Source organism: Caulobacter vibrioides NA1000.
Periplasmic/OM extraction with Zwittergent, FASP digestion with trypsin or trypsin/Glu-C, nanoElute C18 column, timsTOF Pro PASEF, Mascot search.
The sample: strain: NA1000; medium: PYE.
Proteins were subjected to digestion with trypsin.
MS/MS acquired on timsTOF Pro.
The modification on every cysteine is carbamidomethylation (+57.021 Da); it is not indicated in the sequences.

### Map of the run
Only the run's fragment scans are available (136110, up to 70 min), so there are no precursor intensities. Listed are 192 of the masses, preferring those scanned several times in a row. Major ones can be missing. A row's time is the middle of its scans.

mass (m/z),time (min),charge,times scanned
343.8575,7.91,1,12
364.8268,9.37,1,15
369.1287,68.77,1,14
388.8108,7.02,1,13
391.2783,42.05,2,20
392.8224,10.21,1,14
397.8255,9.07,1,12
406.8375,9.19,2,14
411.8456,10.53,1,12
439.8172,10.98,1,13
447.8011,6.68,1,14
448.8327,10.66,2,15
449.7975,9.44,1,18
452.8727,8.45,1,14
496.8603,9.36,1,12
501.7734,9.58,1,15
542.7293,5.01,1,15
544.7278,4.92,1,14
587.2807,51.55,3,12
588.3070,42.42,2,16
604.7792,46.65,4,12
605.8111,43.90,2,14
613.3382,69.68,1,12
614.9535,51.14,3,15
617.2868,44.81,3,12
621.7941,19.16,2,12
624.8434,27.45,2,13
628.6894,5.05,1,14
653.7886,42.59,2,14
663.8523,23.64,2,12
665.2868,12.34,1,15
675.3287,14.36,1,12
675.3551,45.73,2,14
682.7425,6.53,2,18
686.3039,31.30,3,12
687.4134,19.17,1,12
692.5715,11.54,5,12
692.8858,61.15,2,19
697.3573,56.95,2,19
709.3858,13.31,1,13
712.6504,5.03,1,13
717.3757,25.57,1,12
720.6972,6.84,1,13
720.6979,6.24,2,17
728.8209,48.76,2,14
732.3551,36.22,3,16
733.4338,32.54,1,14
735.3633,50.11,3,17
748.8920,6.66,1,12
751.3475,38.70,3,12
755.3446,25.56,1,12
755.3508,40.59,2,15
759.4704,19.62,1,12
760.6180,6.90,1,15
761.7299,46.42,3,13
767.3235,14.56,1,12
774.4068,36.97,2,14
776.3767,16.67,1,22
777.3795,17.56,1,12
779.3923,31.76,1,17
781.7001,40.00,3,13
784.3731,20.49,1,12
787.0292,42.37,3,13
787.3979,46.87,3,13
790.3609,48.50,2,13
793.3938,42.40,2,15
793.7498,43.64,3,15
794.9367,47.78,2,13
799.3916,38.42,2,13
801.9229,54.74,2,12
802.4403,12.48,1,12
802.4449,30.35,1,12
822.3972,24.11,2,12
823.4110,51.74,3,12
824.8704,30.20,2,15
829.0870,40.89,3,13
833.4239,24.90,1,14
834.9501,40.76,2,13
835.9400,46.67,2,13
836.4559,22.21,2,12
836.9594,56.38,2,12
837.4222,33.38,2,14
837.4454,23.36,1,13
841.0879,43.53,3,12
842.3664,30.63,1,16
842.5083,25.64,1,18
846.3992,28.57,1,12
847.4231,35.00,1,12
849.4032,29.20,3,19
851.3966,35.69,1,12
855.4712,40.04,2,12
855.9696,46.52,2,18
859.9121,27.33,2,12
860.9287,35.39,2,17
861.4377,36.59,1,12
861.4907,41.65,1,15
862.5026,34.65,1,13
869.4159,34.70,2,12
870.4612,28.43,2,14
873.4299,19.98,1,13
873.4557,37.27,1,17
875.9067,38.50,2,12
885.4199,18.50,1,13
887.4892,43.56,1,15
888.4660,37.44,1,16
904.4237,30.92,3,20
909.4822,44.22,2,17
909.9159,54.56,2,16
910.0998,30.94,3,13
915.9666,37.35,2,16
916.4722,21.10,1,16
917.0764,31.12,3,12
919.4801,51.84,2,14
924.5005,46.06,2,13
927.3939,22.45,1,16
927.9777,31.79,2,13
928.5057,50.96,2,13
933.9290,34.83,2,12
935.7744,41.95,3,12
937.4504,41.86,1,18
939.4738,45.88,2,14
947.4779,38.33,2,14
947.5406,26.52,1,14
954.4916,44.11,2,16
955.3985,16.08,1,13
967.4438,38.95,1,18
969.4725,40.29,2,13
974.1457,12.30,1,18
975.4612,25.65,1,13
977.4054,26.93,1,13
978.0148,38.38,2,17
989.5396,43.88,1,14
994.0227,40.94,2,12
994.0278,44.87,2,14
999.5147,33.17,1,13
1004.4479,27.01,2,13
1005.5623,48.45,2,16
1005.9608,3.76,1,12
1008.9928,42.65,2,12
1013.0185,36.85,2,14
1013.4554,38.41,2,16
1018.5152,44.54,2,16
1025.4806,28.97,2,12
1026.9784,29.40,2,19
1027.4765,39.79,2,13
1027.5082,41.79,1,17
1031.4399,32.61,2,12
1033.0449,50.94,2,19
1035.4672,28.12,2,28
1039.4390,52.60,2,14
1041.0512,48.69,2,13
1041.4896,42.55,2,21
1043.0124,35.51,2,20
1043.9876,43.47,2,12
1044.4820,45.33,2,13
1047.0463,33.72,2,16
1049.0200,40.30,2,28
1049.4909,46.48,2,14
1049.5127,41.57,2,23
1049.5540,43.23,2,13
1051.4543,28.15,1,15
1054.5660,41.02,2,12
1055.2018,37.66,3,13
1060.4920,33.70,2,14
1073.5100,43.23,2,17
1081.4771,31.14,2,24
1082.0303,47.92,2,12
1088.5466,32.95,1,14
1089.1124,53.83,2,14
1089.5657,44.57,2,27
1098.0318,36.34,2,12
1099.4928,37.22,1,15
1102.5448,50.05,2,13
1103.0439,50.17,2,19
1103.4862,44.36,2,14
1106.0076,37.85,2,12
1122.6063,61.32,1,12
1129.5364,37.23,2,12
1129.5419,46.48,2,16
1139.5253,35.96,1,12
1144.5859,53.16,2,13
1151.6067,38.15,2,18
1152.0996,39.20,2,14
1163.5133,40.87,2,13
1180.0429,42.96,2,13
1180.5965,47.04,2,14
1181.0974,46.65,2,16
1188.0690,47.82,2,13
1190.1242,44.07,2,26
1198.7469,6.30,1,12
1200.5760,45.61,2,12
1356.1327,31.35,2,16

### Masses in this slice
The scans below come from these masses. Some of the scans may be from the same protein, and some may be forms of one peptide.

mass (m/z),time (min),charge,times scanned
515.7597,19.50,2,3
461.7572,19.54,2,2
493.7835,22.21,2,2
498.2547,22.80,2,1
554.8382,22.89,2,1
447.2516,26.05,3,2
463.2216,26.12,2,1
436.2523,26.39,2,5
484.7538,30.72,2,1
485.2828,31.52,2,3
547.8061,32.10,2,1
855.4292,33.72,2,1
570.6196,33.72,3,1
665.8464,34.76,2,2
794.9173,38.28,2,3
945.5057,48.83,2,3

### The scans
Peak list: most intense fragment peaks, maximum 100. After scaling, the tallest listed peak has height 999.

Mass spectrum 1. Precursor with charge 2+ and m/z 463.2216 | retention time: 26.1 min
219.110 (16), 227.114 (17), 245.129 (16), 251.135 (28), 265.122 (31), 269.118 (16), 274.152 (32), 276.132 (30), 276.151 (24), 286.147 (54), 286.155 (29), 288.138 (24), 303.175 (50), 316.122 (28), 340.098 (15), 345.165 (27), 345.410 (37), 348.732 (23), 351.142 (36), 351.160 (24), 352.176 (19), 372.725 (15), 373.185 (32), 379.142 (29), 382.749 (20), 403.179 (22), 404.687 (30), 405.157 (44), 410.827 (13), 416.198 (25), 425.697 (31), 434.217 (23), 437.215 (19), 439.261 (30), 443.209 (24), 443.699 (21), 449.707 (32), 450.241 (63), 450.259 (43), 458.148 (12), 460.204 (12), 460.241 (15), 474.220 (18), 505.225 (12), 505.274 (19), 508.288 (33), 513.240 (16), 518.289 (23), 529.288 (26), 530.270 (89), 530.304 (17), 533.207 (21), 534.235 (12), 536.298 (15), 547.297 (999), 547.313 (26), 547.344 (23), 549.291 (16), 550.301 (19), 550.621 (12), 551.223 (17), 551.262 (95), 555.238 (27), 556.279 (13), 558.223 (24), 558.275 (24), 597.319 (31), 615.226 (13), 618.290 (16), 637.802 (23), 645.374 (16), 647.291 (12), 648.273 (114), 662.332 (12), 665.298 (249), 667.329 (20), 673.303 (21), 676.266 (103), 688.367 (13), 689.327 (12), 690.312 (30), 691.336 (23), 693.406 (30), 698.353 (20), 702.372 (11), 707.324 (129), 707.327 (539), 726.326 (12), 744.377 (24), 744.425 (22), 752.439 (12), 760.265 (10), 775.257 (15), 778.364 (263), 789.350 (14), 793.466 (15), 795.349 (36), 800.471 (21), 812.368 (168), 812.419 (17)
Matches:
#1 FACPFQR (98%)
Source protein: DNA ligase (ligA, B8H5Y7)
Peak annotations: 303.175 [y2], 450.241 [y3], 547.297 [y4], 274.152 [y4 2+], 707.327 [y5], 778.364 [y6], 219.110 [b2], 379.142 [b3], 529.288 [y4-H2O], 530.270 [y4-NH3], 245.129 [internal-PF], 276.132 [internal-FQ], 373.185 [internal-PFQ], 405.157 [internal-CPF]

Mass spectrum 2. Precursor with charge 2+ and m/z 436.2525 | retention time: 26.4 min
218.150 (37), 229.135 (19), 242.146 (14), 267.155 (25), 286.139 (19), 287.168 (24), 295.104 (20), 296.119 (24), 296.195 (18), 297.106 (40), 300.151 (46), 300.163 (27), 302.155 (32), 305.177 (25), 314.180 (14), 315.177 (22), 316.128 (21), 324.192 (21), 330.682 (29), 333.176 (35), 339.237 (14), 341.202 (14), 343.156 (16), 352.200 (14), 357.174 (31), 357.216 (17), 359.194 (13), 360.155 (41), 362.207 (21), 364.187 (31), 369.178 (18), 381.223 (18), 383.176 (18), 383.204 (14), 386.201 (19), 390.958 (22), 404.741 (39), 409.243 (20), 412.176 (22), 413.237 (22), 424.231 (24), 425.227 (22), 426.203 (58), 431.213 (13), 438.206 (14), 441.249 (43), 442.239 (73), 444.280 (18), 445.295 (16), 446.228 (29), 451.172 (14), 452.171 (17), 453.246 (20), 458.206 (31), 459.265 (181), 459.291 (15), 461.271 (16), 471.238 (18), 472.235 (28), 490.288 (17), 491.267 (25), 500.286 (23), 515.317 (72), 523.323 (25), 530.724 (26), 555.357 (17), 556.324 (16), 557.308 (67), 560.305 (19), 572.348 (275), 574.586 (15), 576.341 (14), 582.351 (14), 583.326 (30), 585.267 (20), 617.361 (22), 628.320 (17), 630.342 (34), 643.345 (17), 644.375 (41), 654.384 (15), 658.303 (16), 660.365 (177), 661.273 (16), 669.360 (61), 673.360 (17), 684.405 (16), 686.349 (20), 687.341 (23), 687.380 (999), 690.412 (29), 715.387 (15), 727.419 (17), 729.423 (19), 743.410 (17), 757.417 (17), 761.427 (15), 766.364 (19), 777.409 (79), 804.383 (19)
Matches: none found

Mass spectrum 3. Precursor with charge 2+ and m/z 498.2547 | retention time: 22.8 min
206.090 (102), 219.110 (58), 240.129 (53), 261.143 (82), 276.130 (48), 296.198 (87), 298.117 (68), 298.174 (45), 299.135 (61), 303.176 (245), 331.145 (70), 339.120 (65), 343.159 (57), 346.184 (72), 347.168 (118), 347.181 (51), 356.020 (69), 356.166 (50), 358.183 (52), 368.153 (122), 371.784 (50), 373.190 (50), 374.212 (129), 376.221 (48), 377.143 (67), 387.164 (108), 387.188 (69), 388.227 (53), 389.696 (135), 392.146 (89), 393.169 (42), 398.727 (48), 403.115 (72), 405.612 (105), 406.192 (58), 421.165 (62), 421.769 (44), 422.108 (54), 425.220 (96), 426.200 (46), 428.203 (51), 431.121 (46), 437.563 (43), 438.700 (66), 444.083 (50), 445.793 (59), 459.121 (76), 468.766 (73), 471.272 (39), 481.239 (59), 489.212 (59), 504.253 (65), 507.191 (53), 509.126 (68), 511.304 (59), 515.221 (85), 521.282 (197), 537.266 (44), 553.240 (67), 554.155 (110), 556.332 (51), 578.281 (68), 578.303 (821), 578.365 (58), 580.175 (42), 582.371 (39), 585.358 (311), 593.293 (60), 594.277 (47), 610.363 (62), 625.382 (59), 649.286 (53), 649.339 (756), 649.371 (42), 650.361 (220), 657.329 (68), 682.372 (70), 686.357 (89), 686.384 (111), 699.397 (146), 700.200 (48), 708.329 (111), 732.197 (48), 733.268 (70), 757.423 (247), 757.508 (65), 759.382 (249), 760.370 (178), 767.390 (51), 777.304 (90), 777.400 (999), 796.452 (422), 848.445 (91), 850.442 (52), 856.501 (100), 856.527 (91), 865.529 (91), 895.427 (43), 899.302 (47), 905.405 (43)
Matches:
#1 FAGAARQM(ox)K (90%)
Source protein: Trehalose-6-phosphate synthase (B7Z12_07415, A0A258D9C8)
Peak annotations: 578.303 [y4], 649.339 [y5], 777.400 [y7], 219.110 [b2], 276.130 [b3], 347.168 [b4], 760.370 [y7-NH3]

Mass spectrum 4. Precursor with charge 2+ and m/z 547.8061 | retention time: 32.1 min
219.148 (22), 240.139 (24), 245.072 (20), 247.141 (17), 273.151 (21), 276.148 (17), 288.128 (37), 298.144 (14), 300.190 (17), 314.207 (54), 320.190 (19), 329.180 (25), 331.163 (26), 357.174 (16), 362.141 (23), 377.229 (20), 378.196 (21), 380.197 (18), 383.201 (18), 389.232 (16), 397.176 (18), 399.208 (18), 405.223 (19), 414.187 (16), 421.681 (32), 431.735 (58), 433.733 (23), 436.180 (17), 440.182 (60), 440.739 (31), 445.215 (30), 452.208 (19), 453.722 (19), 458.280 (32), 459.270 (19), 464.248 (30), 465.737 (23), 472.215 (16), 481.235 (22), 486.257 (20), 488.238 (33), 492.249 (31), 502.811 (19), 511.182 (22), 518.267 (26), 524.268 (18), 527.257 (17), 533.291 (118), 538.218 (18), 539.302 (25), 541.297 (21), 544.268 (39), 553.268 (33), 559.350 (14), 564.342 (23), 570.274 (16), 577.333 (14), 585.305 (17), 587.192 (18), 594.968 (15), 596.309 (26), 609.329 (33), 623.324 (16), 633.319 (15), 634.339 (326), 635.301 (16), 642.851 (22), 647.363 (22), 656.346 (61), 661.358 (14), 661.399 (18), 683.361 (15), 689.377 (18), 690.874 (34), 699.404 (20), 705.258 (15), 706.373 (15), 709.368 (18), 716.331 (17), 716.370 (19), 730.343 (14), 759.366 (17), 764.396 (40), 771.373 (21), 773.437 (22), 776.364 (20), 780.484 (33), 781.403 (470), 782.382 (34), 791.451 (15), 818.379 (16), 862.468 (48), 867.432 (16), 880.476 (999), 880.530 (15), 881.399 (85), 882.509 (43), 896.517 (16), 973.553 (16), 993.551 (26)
Matches:
#1 TIVFTGSLEK (99%)
Source protein: DNA ligase (ligA, B8H5Y7)
Peak annotations: 389.232 [y3], 533.291 [y5], 634.339 [y6], 781.403 [y7], 880.476 [y8], 440.739 [y8 2+], 993.551 [y9], 314.207 [b3], 706.373 [b7], 862.468 [y8-H2O], 431.735 [y8-H2O 2+], 539.302 [parent-NH3 2+], 219.148 [internal-VF-CO], 247.141 [internal-VF]

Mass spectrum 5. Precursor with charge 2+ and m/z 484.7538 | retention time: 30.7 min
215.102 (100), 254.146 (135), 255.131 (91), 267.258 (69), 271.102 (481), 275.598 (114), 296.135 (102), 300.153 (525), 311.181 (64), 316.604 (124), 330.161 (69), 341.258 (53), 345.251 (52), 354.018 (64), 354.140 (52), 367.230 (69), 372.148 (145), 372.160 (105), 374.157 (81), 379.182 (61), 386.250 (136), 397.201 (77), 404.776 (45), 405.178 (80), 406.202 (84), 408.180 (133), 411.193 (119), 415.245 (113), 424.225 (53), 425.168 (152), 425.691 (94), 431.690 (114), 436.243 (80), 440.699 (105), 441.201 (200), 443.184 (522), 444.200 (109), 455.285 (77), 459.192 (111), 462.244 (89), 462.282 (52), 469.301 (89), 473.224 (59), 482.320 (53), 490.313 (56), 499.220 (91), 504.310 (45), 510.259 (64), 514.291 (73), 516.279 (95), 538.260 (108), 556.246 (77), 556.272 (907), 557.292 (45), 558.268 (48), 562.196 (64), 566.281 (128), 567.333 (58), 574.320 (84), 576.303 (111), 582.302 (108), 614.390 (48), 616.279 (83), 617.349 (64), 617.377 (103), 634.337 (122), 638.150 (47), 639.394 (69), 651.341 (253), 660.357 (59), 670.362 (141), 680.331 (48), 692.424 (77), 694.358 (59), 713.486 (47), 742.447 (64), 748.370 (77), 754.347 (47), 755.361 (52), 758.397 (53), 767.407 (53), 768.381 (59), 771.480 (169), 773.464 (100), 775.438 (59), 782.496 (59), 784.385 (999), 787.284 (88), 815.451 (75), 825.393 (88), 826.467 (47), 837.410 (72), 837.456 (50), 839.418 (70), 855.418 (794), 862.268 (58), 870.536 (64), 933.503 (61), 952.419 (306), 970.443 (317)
Matches:
#1 LADLLATHD (99%)
Source protein: DNA ligase (ligA, B8H5Y7)
Peak annotations: 271.102 [y2], 372.148 [y3], 443.184 [y4], 556.272 [y5], 784.385 [y7], 855.418 [y8], 300.153 [b3], 354.140 [y3-H2O], 425.168 [y4-H2O], 538.260 [y5-H2O], 651.341 [y6-H2O], 837.410 [y8-H2O]

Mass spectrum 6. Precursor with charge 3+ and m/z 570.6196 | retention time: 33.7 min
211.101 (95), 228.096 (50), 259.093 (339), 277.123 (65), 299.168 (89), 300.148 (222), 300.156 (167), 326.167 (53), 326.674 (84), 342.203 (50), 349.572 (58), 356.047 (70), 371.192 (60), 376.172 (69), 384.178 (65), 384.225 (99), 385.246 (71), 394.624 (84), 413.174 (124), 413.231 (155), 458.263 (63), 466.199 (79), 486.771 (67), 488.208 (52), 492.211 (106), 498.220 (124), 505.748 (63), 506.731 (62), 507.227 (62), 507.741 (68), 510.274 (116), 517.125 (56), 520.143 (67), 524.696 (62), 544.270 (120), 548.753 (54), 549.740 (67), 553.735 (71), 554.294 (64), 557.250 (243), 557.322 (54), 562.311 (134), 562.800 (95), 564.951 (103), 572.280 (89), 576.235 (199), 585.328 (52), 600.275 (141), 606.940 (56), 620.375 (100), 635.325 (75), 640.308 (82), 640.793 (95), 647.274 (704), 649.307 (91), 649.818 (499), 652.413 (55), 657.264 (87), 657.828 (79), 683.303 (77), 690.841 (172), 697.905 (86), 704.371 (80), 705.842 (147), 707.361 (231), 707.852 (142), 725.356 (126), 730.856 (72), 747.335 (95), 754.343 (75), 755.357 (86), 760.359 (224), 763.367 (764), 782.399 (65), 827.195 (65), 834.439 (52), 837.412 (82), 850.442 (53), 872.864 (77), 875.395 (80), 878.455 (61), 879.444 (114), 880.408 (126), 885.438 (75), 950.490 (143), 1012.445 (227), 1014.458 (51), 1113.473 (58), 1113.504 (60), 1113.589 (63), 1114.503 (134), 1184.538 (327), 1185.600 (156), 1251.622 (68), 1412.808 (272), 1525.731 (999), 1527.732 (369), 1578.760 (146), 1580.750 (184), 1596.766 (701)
Compared with scan 5, the neutral mass is about 741.34 Da heavier. Recurring here: that scan's b3. Shifted by that mass: scan 5's y2 to 1012.445 (y8 here), y3 to 1113.504 (y9 here), y4 to 1184.538 (y10 here), y7 to 1525.731 (y13 here), y8 to 1596.766 (y14 here).
Matches:
#1 LADLLATHDIAYHQE (99%)
Source protein: DNA ligase (ligA, B8H5Y7)
Peak annotations: 413.174 [y3], 576.235 [y4], 647.274 [y5], 760.359 [y6], 875.395 [y7], 1012.445 [y8], 506.731 [y8 2+], 1113.504 [y9], 557.250 [y9 2+], 1184.538 [y10], 649.307 [y11 2+], 705.842 [y12 2+], 1525.731 [y13], 763.367 [y13 2+], 1596.766 [y14], 300.156 [b3], 413.231 [b4], 950.490 [b9], 259.093 [y2-NH3], 498.220 [y8-NH3 2+], 640.308 [y11-H2O 2+], 640.793 [y11-NH3 2+], 1578.760 [y14-H2O], 385.246 [a4], 564.951 [parent-NH3 3+], 342.203 [internal-DLL]

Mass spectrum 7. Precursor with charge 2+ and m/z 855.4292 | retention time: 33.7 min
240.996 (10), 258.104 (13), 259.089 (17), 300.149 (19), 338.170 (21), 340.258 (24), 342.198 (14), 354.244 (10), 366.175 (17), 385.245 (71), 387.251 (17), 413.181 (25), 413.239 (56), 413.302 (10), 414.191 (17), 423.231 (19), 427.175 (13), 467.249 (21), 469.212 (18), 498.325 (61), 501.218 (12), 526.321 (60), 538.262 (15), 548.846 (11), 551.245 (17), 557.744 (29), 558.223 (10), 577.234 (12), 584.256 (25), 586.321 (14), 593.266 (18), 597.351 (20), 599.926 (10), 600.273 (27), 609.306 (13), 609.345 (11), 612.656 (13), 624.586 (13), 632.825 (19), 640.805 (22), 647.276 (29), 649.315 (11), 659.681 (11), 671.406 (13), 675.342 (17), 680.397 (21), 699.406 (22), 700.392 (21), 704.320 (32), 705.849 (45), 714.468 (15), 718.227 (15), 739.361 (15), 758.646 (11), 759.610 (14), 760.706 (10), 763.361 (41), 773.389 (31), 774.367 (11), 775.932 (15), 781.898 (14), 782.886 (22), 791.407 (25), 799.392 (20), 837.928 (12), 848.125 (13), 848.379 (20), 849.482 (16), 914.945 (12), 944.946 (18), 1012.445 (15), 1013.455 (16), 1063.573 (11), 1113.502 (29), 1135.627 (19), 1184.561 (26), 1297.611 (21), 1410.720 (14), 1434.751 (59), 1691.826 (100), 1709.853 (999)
The same neutral mass as scan 6, at another charge and at about the same time. Recurring here: that scan's b4, y3, y5, y8, y9, y11 2+, y12 2+ and y13 2+.
Matches:
#1 LADLLATHDIAYHQE (99%)
Source protein: DNA ligase (ligA, B8H5Y7)
Peak annotations: 413.181 [y3], 647.276 [y5], 1012.445 [y8], 1113.502 [y9], 1297.611 [y11], 649.315 [y11 2+], 1410.720 [y12], 705.849 [y12 2+], 763.361 [y13 2+], 413.239 [b4], 526.321 [b5], 597.351 [b6], 1063.573 [b10], 1434.751 [b13], 781.898 [b14 2+], 258.104 [y2-H2O], 259.089 [y2-NH3], 558.223 [y4-H2O], 584.256 [y10-NH3 2+], 640.805 [y11-NH3 2+], 680.397 [b7-H2O], 773.389 [b14-NH3 2+], 385.245 [a4], 498.325 [a5], 1709.853 [parent], 366.175 [internal-HDI], 423.231 [internal-LATH], 1013.455 [y8 M+1]

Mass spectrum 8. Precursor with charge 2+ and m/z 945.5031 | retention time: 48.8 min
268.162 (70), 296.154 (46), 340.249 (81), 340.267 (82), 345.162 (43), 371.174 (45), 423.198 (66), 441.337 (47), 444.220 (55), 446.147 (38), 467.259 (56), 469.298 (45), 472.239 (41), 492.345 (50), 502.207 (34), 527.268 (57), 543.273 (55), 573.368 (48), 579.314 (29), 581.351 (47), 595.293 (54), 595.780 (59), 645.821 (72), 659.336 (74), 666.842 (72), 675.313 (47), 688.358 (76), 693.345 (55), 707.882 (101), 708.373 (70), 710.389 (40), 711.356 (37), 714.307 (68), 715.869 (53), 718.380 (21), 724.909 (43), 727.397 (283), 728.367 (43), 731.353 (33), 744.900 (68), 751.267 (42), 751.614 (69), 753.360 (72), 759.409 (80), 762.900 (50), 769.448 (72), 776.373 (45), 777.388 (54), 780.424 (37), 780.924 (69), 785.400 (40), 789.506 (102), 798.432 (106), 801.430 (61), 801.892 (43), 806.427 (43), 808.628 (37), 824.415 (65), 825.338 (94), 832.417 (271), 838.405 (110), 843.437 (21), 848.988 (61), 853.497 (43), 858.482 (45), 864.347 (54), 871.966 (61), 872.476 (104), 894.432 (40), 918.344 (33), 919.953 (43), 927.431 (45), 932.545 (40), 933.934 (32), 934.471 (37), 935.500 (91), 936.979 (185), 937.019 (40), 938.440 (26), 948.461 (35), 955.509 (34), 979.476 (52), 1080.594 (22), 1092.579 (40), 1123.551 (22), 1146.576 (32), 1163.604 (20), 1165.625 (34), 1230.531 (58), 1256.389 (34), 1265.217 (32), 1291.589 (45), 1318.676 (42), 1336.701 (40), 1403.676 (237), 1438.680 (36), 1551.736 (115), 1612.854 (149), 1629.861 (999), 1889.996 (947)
Matches:
#1 ILLTNDDGIHAPGLQALE (85%)
Source protein: 5'-nucleotidase SurE (surE, B8GX52)
Peak annotations: 727.397 [y7], 798.432 [y8], 935.500 [y9], 832.417 [y16 2+], 785.400 [b7], 955.509 [b9], 1092.579 [b10], 1163.604 [b11], 659.336 [b13 2+], 1629.861 [b16], 871.966 [b17 2+], 780.424 [y8-H2O], 824.415 [b8-H2O], 1146.576 [b11-NH3], 1612.854 [b16-NH3], 806.427 [b16-H2O 2+], 936.979 [parent-NH3 2+], 1889.996 [parent], 423.198 [internal-DGIH], 467.259 [internal-PGLQA]

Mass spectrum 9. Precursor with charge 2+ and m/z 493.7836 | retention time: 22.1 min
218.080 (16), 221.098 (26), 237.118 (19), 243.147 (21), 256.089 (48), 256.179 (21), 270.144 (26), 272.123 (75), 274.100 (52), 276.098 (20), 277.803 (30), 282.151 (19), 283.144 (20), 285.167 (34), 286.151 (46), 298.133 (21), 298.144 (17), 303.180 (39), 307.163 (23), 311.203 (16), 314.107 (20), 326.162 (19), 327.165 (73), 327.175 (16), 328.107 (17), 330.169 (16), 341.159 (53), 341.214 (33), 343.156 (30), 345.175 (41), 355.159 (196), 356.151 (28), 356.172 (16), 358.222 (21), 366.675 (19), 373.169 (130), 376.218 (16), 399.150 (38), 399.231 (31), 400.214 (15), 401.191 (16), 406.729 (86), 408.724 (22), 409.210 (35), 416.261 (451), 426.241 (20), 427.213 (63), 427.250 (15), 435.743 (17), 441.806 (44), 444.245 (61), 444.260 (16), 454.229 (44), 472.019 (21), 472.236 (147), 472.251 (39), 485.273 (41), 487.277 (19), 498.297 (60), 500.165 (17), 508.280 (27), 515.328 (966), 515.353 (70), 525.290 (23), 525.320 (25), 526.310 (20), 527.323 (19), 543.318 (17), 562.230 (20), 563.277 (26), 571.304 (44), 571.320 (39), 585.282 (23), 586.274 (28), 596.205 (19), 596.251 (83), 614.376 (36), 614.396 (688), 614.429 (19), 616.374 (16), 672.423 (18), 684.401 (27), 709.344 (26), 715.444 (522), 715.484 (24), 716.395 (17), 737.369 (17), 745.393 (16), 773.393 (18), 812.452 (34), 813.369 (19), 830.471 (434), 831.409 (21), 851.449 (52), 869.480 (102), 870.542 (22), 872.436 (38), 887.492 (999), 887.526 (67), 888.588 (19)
Matches:
#1 VGDTVVIQR (99%)
Source protein: DNA ligase (ligA, B8H5Y7)
Peak annotations: 303.180 [y2], 416.261 [y3], 515.328 [y4], 614.396 [y5], 715.444 [y6], 358.222 [y6 2+], 830.471 [y7], 887.492 [y8], 444.245 [y8 2+], 272.123 [b3], 373.169 [b4], 472.236 [b5], 571.304 [b6], 684.401 [b7], 812.452 [b8], 285.167 [y2-H2O], 286.151 [y2-NH3], 399.231 [y3-NH3], 498.297 [y4-NH3], 406.729 [y7-H2O 2+], 869.480 [y8-H2O], 435.743 [y8-NH3 2+], 355.159 [b4-H2O], 454.229 [b5-H2O], 345.175 [a4], 485.273 [parent-NH3 2+], 274.100 [internal-GDT]

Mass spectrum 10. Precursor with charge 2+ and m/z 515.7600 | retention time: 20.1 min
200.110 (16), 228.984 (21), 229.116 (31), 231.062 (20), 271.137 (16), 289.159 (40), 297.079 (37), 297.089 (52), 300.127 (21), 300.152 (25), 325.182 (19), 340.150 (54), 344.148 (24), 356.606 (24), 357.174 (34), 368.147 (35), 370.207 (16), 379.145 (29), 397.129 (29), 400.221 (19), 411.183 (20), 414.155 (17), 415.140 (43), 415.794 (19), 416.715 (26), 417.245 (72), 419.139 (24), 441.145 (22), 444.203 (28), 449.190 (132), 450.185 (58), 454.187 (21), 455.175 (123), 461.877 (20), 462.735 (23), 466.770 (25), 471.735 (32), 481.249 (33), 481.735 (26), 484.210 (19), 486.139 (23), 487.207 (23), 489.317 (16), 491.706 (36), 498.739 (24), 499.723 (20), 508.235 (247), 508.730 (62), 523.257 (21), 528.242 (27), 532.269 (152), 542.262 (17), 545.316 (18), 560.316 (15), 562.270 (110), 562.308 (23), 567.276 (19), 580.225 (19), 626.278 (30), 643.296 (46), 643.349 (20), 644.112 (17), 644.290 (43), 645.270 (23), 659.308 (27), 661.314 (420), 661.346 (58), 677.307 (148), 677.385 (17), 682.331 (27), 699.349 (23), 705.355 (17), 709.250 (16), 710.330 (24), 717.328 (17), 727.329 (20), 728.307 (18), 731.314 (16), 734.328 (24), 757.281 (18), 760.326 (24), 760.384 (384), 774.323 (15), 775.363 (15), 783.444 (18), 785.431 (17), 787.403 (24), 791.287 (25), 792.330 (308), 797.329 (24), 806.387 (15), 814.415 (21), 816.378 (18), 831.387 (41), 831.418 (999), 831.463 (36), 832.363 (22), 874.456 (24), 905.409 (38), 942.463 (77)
Matches:
#1 AQAVEDLER (99%)
Source protein: DNA ligase (ligA, B8H5Y7)
Peak annotations: 417.245 [y3], 532.269 [y4], 661.314 [y5], 760.384 [y6], 831.418 [y7], 271.137 [b3], 370.207 [b4], 400.221 [y3-NH3], 643.296 [y5-H2O], 644.290 [y5-NH3], 710.330 [b7-NH3], 229.116 [internal-VE], 300.152 [internal-AVE]

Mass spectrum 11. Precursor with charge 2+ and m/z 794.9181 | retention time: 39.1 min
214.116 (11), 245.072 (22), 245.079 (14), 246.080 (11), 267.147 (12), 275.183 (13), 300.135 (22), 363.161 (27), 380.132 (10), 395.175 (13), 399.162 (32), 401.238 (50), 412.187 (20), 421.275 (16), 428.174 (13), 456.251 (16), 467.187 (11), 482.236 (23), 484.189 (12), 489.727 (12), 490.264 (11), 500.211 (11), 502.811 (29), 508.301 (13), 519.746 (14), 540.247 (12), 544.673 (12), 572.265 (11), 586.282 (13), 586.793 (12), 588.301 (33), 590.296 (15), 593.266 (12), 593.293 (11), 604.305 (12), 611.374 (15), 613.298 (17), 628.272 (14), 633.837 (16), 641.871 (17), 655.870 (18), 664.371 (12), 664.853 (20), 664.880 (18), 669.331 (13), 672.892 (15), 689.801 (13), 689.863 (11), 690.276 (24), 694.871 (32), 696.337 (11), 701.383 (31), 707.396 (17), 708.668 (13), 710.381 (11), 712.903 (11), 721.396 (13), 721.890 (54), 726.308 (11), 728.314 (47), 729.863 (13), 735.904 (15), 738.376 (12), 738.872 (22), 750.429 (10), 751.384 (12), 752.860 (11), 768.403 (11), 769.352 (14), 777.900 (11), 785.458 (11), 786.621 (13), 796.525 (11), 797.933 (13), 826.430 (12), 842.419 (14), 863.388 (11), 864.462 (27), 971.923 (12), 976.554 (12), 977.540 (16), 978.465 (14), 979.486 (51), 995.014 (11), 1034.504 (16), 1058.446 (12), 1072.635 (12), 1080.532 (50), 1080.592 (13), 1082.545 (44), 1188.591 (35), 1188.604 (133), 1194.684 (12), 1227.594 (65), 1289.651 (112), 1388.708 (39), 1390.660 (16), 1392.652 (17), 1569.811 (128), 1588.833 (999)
Matches:
#1 ISVTPLHIDLTHNE (99%)
Source protein: 5'-nucleotidase SurE (surE, B8GX52)
Peak annotations: 399.162 [y3], 500.211 [y4], 613.298 [y5], 728.314 [y6], 978.465 [y8], 489.727 [y8 2+], 1188.604 [y10], 1289.651 [y11], 1388.708 [y12], 694.871 [y12 2+], 738.376 [y13 2+], 401.238 [b4], 611.374 [b6], 976.554 [b9], 664.371 [b12 2+], 721.396 [b13 2+], 245.079 [y2-NH3], 586.282 [y10-NH3 2+], 729.863 [y13-NH3 2+], 1588.833 [parent]

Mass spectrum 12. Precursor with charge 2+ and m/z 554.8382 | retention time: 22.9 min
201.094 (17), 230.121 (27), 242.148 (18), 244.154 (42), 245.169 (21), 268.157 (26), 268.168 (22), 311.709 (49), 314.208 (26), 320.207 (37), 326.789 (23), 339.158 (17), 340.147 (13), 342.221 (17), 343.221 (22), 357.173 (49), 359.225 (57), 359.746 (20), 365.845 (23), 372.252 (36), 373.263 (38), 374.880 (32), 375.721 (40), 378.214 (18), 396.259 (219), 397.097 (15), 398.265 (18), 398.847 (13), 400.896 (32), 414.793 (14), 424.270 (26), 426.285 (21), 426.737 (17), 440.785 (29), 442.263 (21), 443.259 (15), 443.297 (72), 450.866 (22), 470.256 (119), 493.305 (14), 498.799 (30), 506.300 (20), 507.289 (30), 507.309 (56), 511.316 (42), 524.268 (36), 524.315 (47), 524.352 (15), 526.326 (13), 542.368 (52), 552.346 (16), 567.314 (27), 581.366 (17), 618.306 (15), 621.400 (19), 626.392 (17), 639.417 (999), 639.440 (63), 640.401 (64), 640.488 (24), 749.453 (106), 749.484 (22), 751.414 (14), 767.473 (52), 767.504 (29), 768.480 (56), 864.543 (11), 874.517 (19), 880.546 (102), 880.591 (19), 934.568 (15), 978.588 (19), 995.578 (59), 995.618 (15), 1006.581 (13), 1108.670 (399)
Matches:
#1 LDIQPVAKPK (99%)
Source protein: DNA ligase (ligA, B8H5Y7)
Peak annotations: 443.297 [y4], 542.368 [y5], 639.417 [y6], 320.207 [y6 2+], 767.473 [y7], 880.546 [y8], 440.785 [y8 2+], 995.578 [y9], 470.256 [b4], 567.314 [b5], 314.208 [a3], 442.263 [a4], 1108.670 [parent], 242.148 [internal-IQ], 357.173 [internal-DIQ], 396.259 [internal-PVAK]

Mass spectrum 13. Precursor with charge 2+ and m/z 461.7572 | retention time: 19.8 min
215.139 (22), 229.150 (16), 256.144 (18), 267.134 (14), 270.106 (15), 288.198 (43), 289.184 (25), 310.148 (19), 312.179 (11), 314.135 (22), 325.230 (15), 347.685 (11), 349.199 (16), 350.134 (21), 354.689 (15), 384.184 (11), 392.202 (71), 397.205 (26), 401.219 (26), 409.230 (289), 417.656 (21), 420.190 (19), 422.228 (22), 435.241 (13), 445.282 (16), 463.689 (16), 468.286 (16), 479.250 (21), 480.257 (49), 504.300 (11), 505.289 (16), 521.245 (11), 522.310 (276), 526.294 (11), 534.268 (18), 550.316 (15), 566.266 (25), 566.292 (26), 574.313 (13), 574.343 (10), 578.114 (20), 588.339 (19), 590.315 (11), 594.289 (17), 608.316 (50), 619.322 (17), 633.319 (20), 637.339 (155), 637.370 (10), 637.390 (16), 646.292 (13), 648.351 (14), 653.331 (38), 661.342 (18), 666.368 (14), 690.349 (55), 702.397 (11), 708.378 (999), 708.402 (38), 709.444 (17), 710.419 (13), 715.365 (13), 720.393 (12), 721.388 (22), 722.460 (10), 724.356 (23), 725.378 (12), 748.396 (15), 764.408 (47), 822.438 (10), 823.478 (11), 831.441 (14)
Matches:
#1 TIADIPHR (99%)
Source protein: DNA ligase (ligA, B8H5Y7)
Peak annotations: 312.179 [y2], 409.230 [y3], 522.310 [y4], 637.339 [y5], 708.378 [y6], 354.689 [y6 2+], 215.139 [b2], 748.396 [b7], 392.202 [y3-NH3], 504.300 [y4-H2O], 505.289 [y4-NH3], 619.322 [y5-H2O], 397.205 [internal-ADIP]

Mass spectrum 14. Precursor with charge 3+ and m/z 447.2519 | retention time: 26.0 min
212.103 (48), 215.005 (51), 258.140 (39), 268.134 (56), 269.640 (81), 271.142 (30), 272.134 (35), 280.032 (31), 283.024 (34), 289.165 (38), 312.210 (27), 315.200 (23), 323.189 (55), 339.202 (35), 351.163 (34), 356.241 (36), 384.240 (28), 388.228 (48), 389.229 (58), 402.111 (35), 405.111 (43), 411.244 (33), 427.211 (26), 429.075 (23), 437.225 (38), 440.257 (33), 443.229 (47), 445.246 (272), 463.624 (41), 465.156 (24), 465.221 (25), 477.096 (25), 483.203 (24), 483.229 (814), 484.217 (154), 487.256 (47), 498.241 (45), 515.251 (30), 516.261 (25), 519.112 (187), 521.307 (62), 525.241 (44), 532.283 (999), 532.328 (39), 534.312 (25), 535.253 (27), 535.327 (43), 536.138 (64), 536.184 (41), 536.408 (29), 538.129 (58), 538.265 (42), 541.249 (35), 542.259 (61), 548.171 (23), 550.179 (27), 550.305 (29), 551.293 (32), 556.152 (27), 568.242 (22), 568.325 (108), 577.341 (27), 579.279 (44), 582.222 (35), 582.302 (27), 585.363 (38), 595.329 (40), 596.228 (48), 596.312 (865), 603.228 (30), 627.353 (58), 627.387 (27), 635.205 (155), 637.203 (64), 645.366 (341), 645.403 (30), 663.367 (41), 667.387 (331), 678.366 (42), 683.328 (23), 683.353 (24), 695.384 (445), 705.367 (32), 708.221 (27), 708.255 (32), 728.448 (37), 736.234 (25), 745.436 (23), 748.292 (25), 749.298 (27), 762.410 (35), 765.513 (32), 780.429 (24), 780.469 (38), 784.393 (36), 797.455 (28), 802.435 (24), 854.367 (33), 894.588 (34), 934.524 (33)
Matches:
#1 GGRPDLVLSGVNR (99%)
Source protein: 5'-nucleotidase SurE (surE, B8GX52)
Peak annotations: 289.165 [y2], 388.228 [y3], 445.246 [y4], 532.283 [y5], 645.366 [y6], 323.189 [y6 2+], 483.229 [b5], 596.312 [b6], 695.384 [b7], 272.134 [y2-NH3], 515.251 [y5-NH3], 627.353 [y6-H2O], 465.221 [b5-H2O], 579.279 [b6-NH3], 678.366 [b7-NH3], 934.524 [b10-H2O], 667.387 [a7]

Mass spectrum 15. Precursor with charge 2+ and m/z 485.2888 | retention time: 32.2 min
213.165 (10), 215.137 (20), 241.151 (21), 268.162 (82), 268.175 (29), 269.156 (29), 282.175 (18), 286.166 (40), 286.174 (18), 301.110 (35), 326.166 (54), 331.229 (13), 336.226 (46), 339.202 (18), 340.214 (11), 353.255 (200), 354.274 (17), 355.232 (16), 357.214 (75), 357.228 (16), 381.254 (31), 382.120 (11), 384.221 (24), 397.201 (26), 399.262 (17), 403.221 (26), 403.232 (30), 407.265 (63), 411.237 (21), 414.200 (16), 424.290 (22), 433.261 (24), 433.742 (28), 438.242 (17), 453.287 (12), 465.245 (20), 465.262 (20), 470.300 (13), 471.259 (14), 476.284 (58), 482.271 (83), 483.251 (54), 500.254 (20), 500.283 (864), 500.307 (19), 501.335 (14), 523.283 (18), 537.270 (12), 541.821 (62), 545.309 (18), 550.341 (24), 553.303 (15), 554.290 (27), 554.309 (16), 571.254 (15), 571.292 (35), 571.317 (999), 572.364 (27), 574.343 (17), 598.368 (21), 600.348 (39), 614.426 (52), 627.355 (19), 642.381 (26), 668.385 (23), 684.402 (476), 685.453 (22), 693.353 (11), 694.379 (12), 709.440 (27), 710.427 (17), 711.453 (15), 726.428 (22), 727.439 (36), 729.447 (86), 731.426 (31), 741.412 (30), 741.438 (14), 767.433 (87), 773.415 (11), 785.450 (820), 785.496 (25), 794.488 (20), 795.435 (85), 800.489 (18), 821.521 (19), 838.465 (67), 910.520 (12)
Matches:
#1 ALTLADPIR (98%)
Source protein: 5'-nucleotidase SurE (surE, B8GX52)
Peak annotations: 500.283 [y4], 571.317 [y5], 286.166 [y5 2+], 684.402 [y6], 785.450 [y7], 286.174 [b3], 399.262 [b4], 470.300 [b5], 482.271 [y4-H2O], 483.251 [y4-NH3], 553.303 [y5-H2O], 554.290 [y5-NH3], 767.433 [y7-H2O], 384.221 [y7-H2O 2+], 268.162 [b3-H2O], 381.254 [b4-H2O], 476.284 [parent-H2O 2+], 215.137 [internal-LT]

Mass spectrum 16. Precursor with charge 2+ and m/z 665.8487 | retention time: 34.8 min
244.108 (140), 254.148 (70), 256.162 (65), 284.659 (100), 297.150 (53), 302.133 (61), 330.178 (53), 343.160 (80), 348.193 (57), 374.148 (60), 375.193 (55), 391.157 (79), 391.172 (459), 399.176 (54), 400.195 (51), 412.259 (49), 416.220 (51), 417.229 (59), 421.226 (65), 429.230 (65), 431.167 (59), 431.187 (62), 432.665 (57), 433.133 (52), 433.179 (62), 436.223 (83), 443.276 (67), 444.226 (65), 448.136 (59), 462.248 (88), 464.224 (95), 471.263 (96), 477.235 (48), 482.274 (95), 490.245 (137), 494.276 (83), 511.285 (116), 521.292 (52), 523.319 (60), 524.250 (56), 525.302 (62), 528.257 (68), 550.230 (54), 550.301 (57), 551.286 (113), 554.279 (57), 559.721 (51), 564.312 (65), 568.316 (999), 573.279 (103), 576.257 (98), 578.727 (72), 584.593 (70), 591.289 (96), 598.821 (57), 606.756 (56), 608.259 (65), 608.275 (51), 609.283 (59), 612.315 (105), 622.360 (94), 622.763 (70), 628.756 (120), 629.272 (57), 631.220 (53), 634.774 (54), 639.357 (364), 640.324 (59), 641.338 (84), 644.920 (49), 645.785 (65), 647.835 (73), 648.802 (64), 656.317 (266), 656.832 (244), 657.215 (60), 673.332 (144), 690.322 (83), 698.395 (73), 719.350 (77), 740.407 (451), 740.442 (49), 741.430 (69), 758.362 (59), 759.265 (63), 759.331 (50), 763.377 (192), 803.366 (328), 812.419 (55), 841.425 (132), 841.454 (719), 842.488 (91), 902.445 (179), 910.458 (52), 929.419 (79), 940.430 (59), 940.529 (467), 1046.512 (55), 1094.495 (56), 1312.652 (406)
Matches:
#1 WGFVTTAPPAQR (99%)
Source protein: DNA ligase (ligA, B8H5Y7)
Peak annotations: 471.263 [y4], 568.316 [y5], 639.357 [y6], 740.407 [y7], 841.454 [y8], 421.226 [y8 2+], 940.529 [y9], 244.108 [b2], 391.172 [b3], 490.245 [b4], 591.289 [b5], 763.377 [b7], 551.286 [y5-NH3], 462.248 [y9-NH3 2+], 573.279 [b5-H2O], 656.832 [parent-H2O 2+], 330.178 [internal-FVT-H2O], 348.193 [internal-FVT]

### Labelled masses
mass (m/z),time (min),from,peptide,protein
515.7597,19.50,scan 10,AQAVEDLER,ligA
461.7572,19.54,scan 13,TIADIPHR,ligA
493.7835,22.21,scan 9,VGDTVVIQR,ligA
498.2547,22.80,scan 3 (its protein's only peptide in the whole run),FAGAARQM(ox)K,Trehalose-6-phosphate synthase (A0A258D9C8) (rests on one peptide)
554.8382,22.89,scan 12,LDIQPVAKPK,ligA
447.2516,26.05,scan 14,GGRPDLVLSGVNR,surE
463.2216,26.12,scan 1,FACPFQR,ligA
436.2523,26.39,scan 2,unlabelled,-
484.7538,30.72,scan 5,LADLLATHD,ligA
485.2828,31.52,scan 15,ALTLADPIR,surE
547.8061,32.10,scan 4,TIVFTGSLEK,ligA
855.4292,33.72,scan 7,LADLLATHDIAYHQE,ligA
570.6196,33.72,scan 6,LADLLATHDIAYHQE,ligA
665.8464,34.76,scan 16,WGFVTTAPPAQR,ligA
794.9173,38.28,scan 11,ISVTPLHIDLTHNE,surE
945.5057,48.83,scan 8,ILLTNDDGIHAPGLQALE,surE

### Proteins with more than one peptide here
- Scans 1, 4, 5, 6, 7, 9, 10, 12, 13 and 16: 9 peptides of DNA ligase (ligA, B8H5Y7). These scans cover residues 12-35, 163-170, 260-271, 383-391, 449-455, 696-705 and 714-723 of its 783 residues.
- Scans 8, 11, 14 and 15: 4 peptides of 5'-nucleotidase SurE (surE, B8GX52). These scans cover residues 3-20, 45-53, 82-94 and 231-244 of its 263 residues.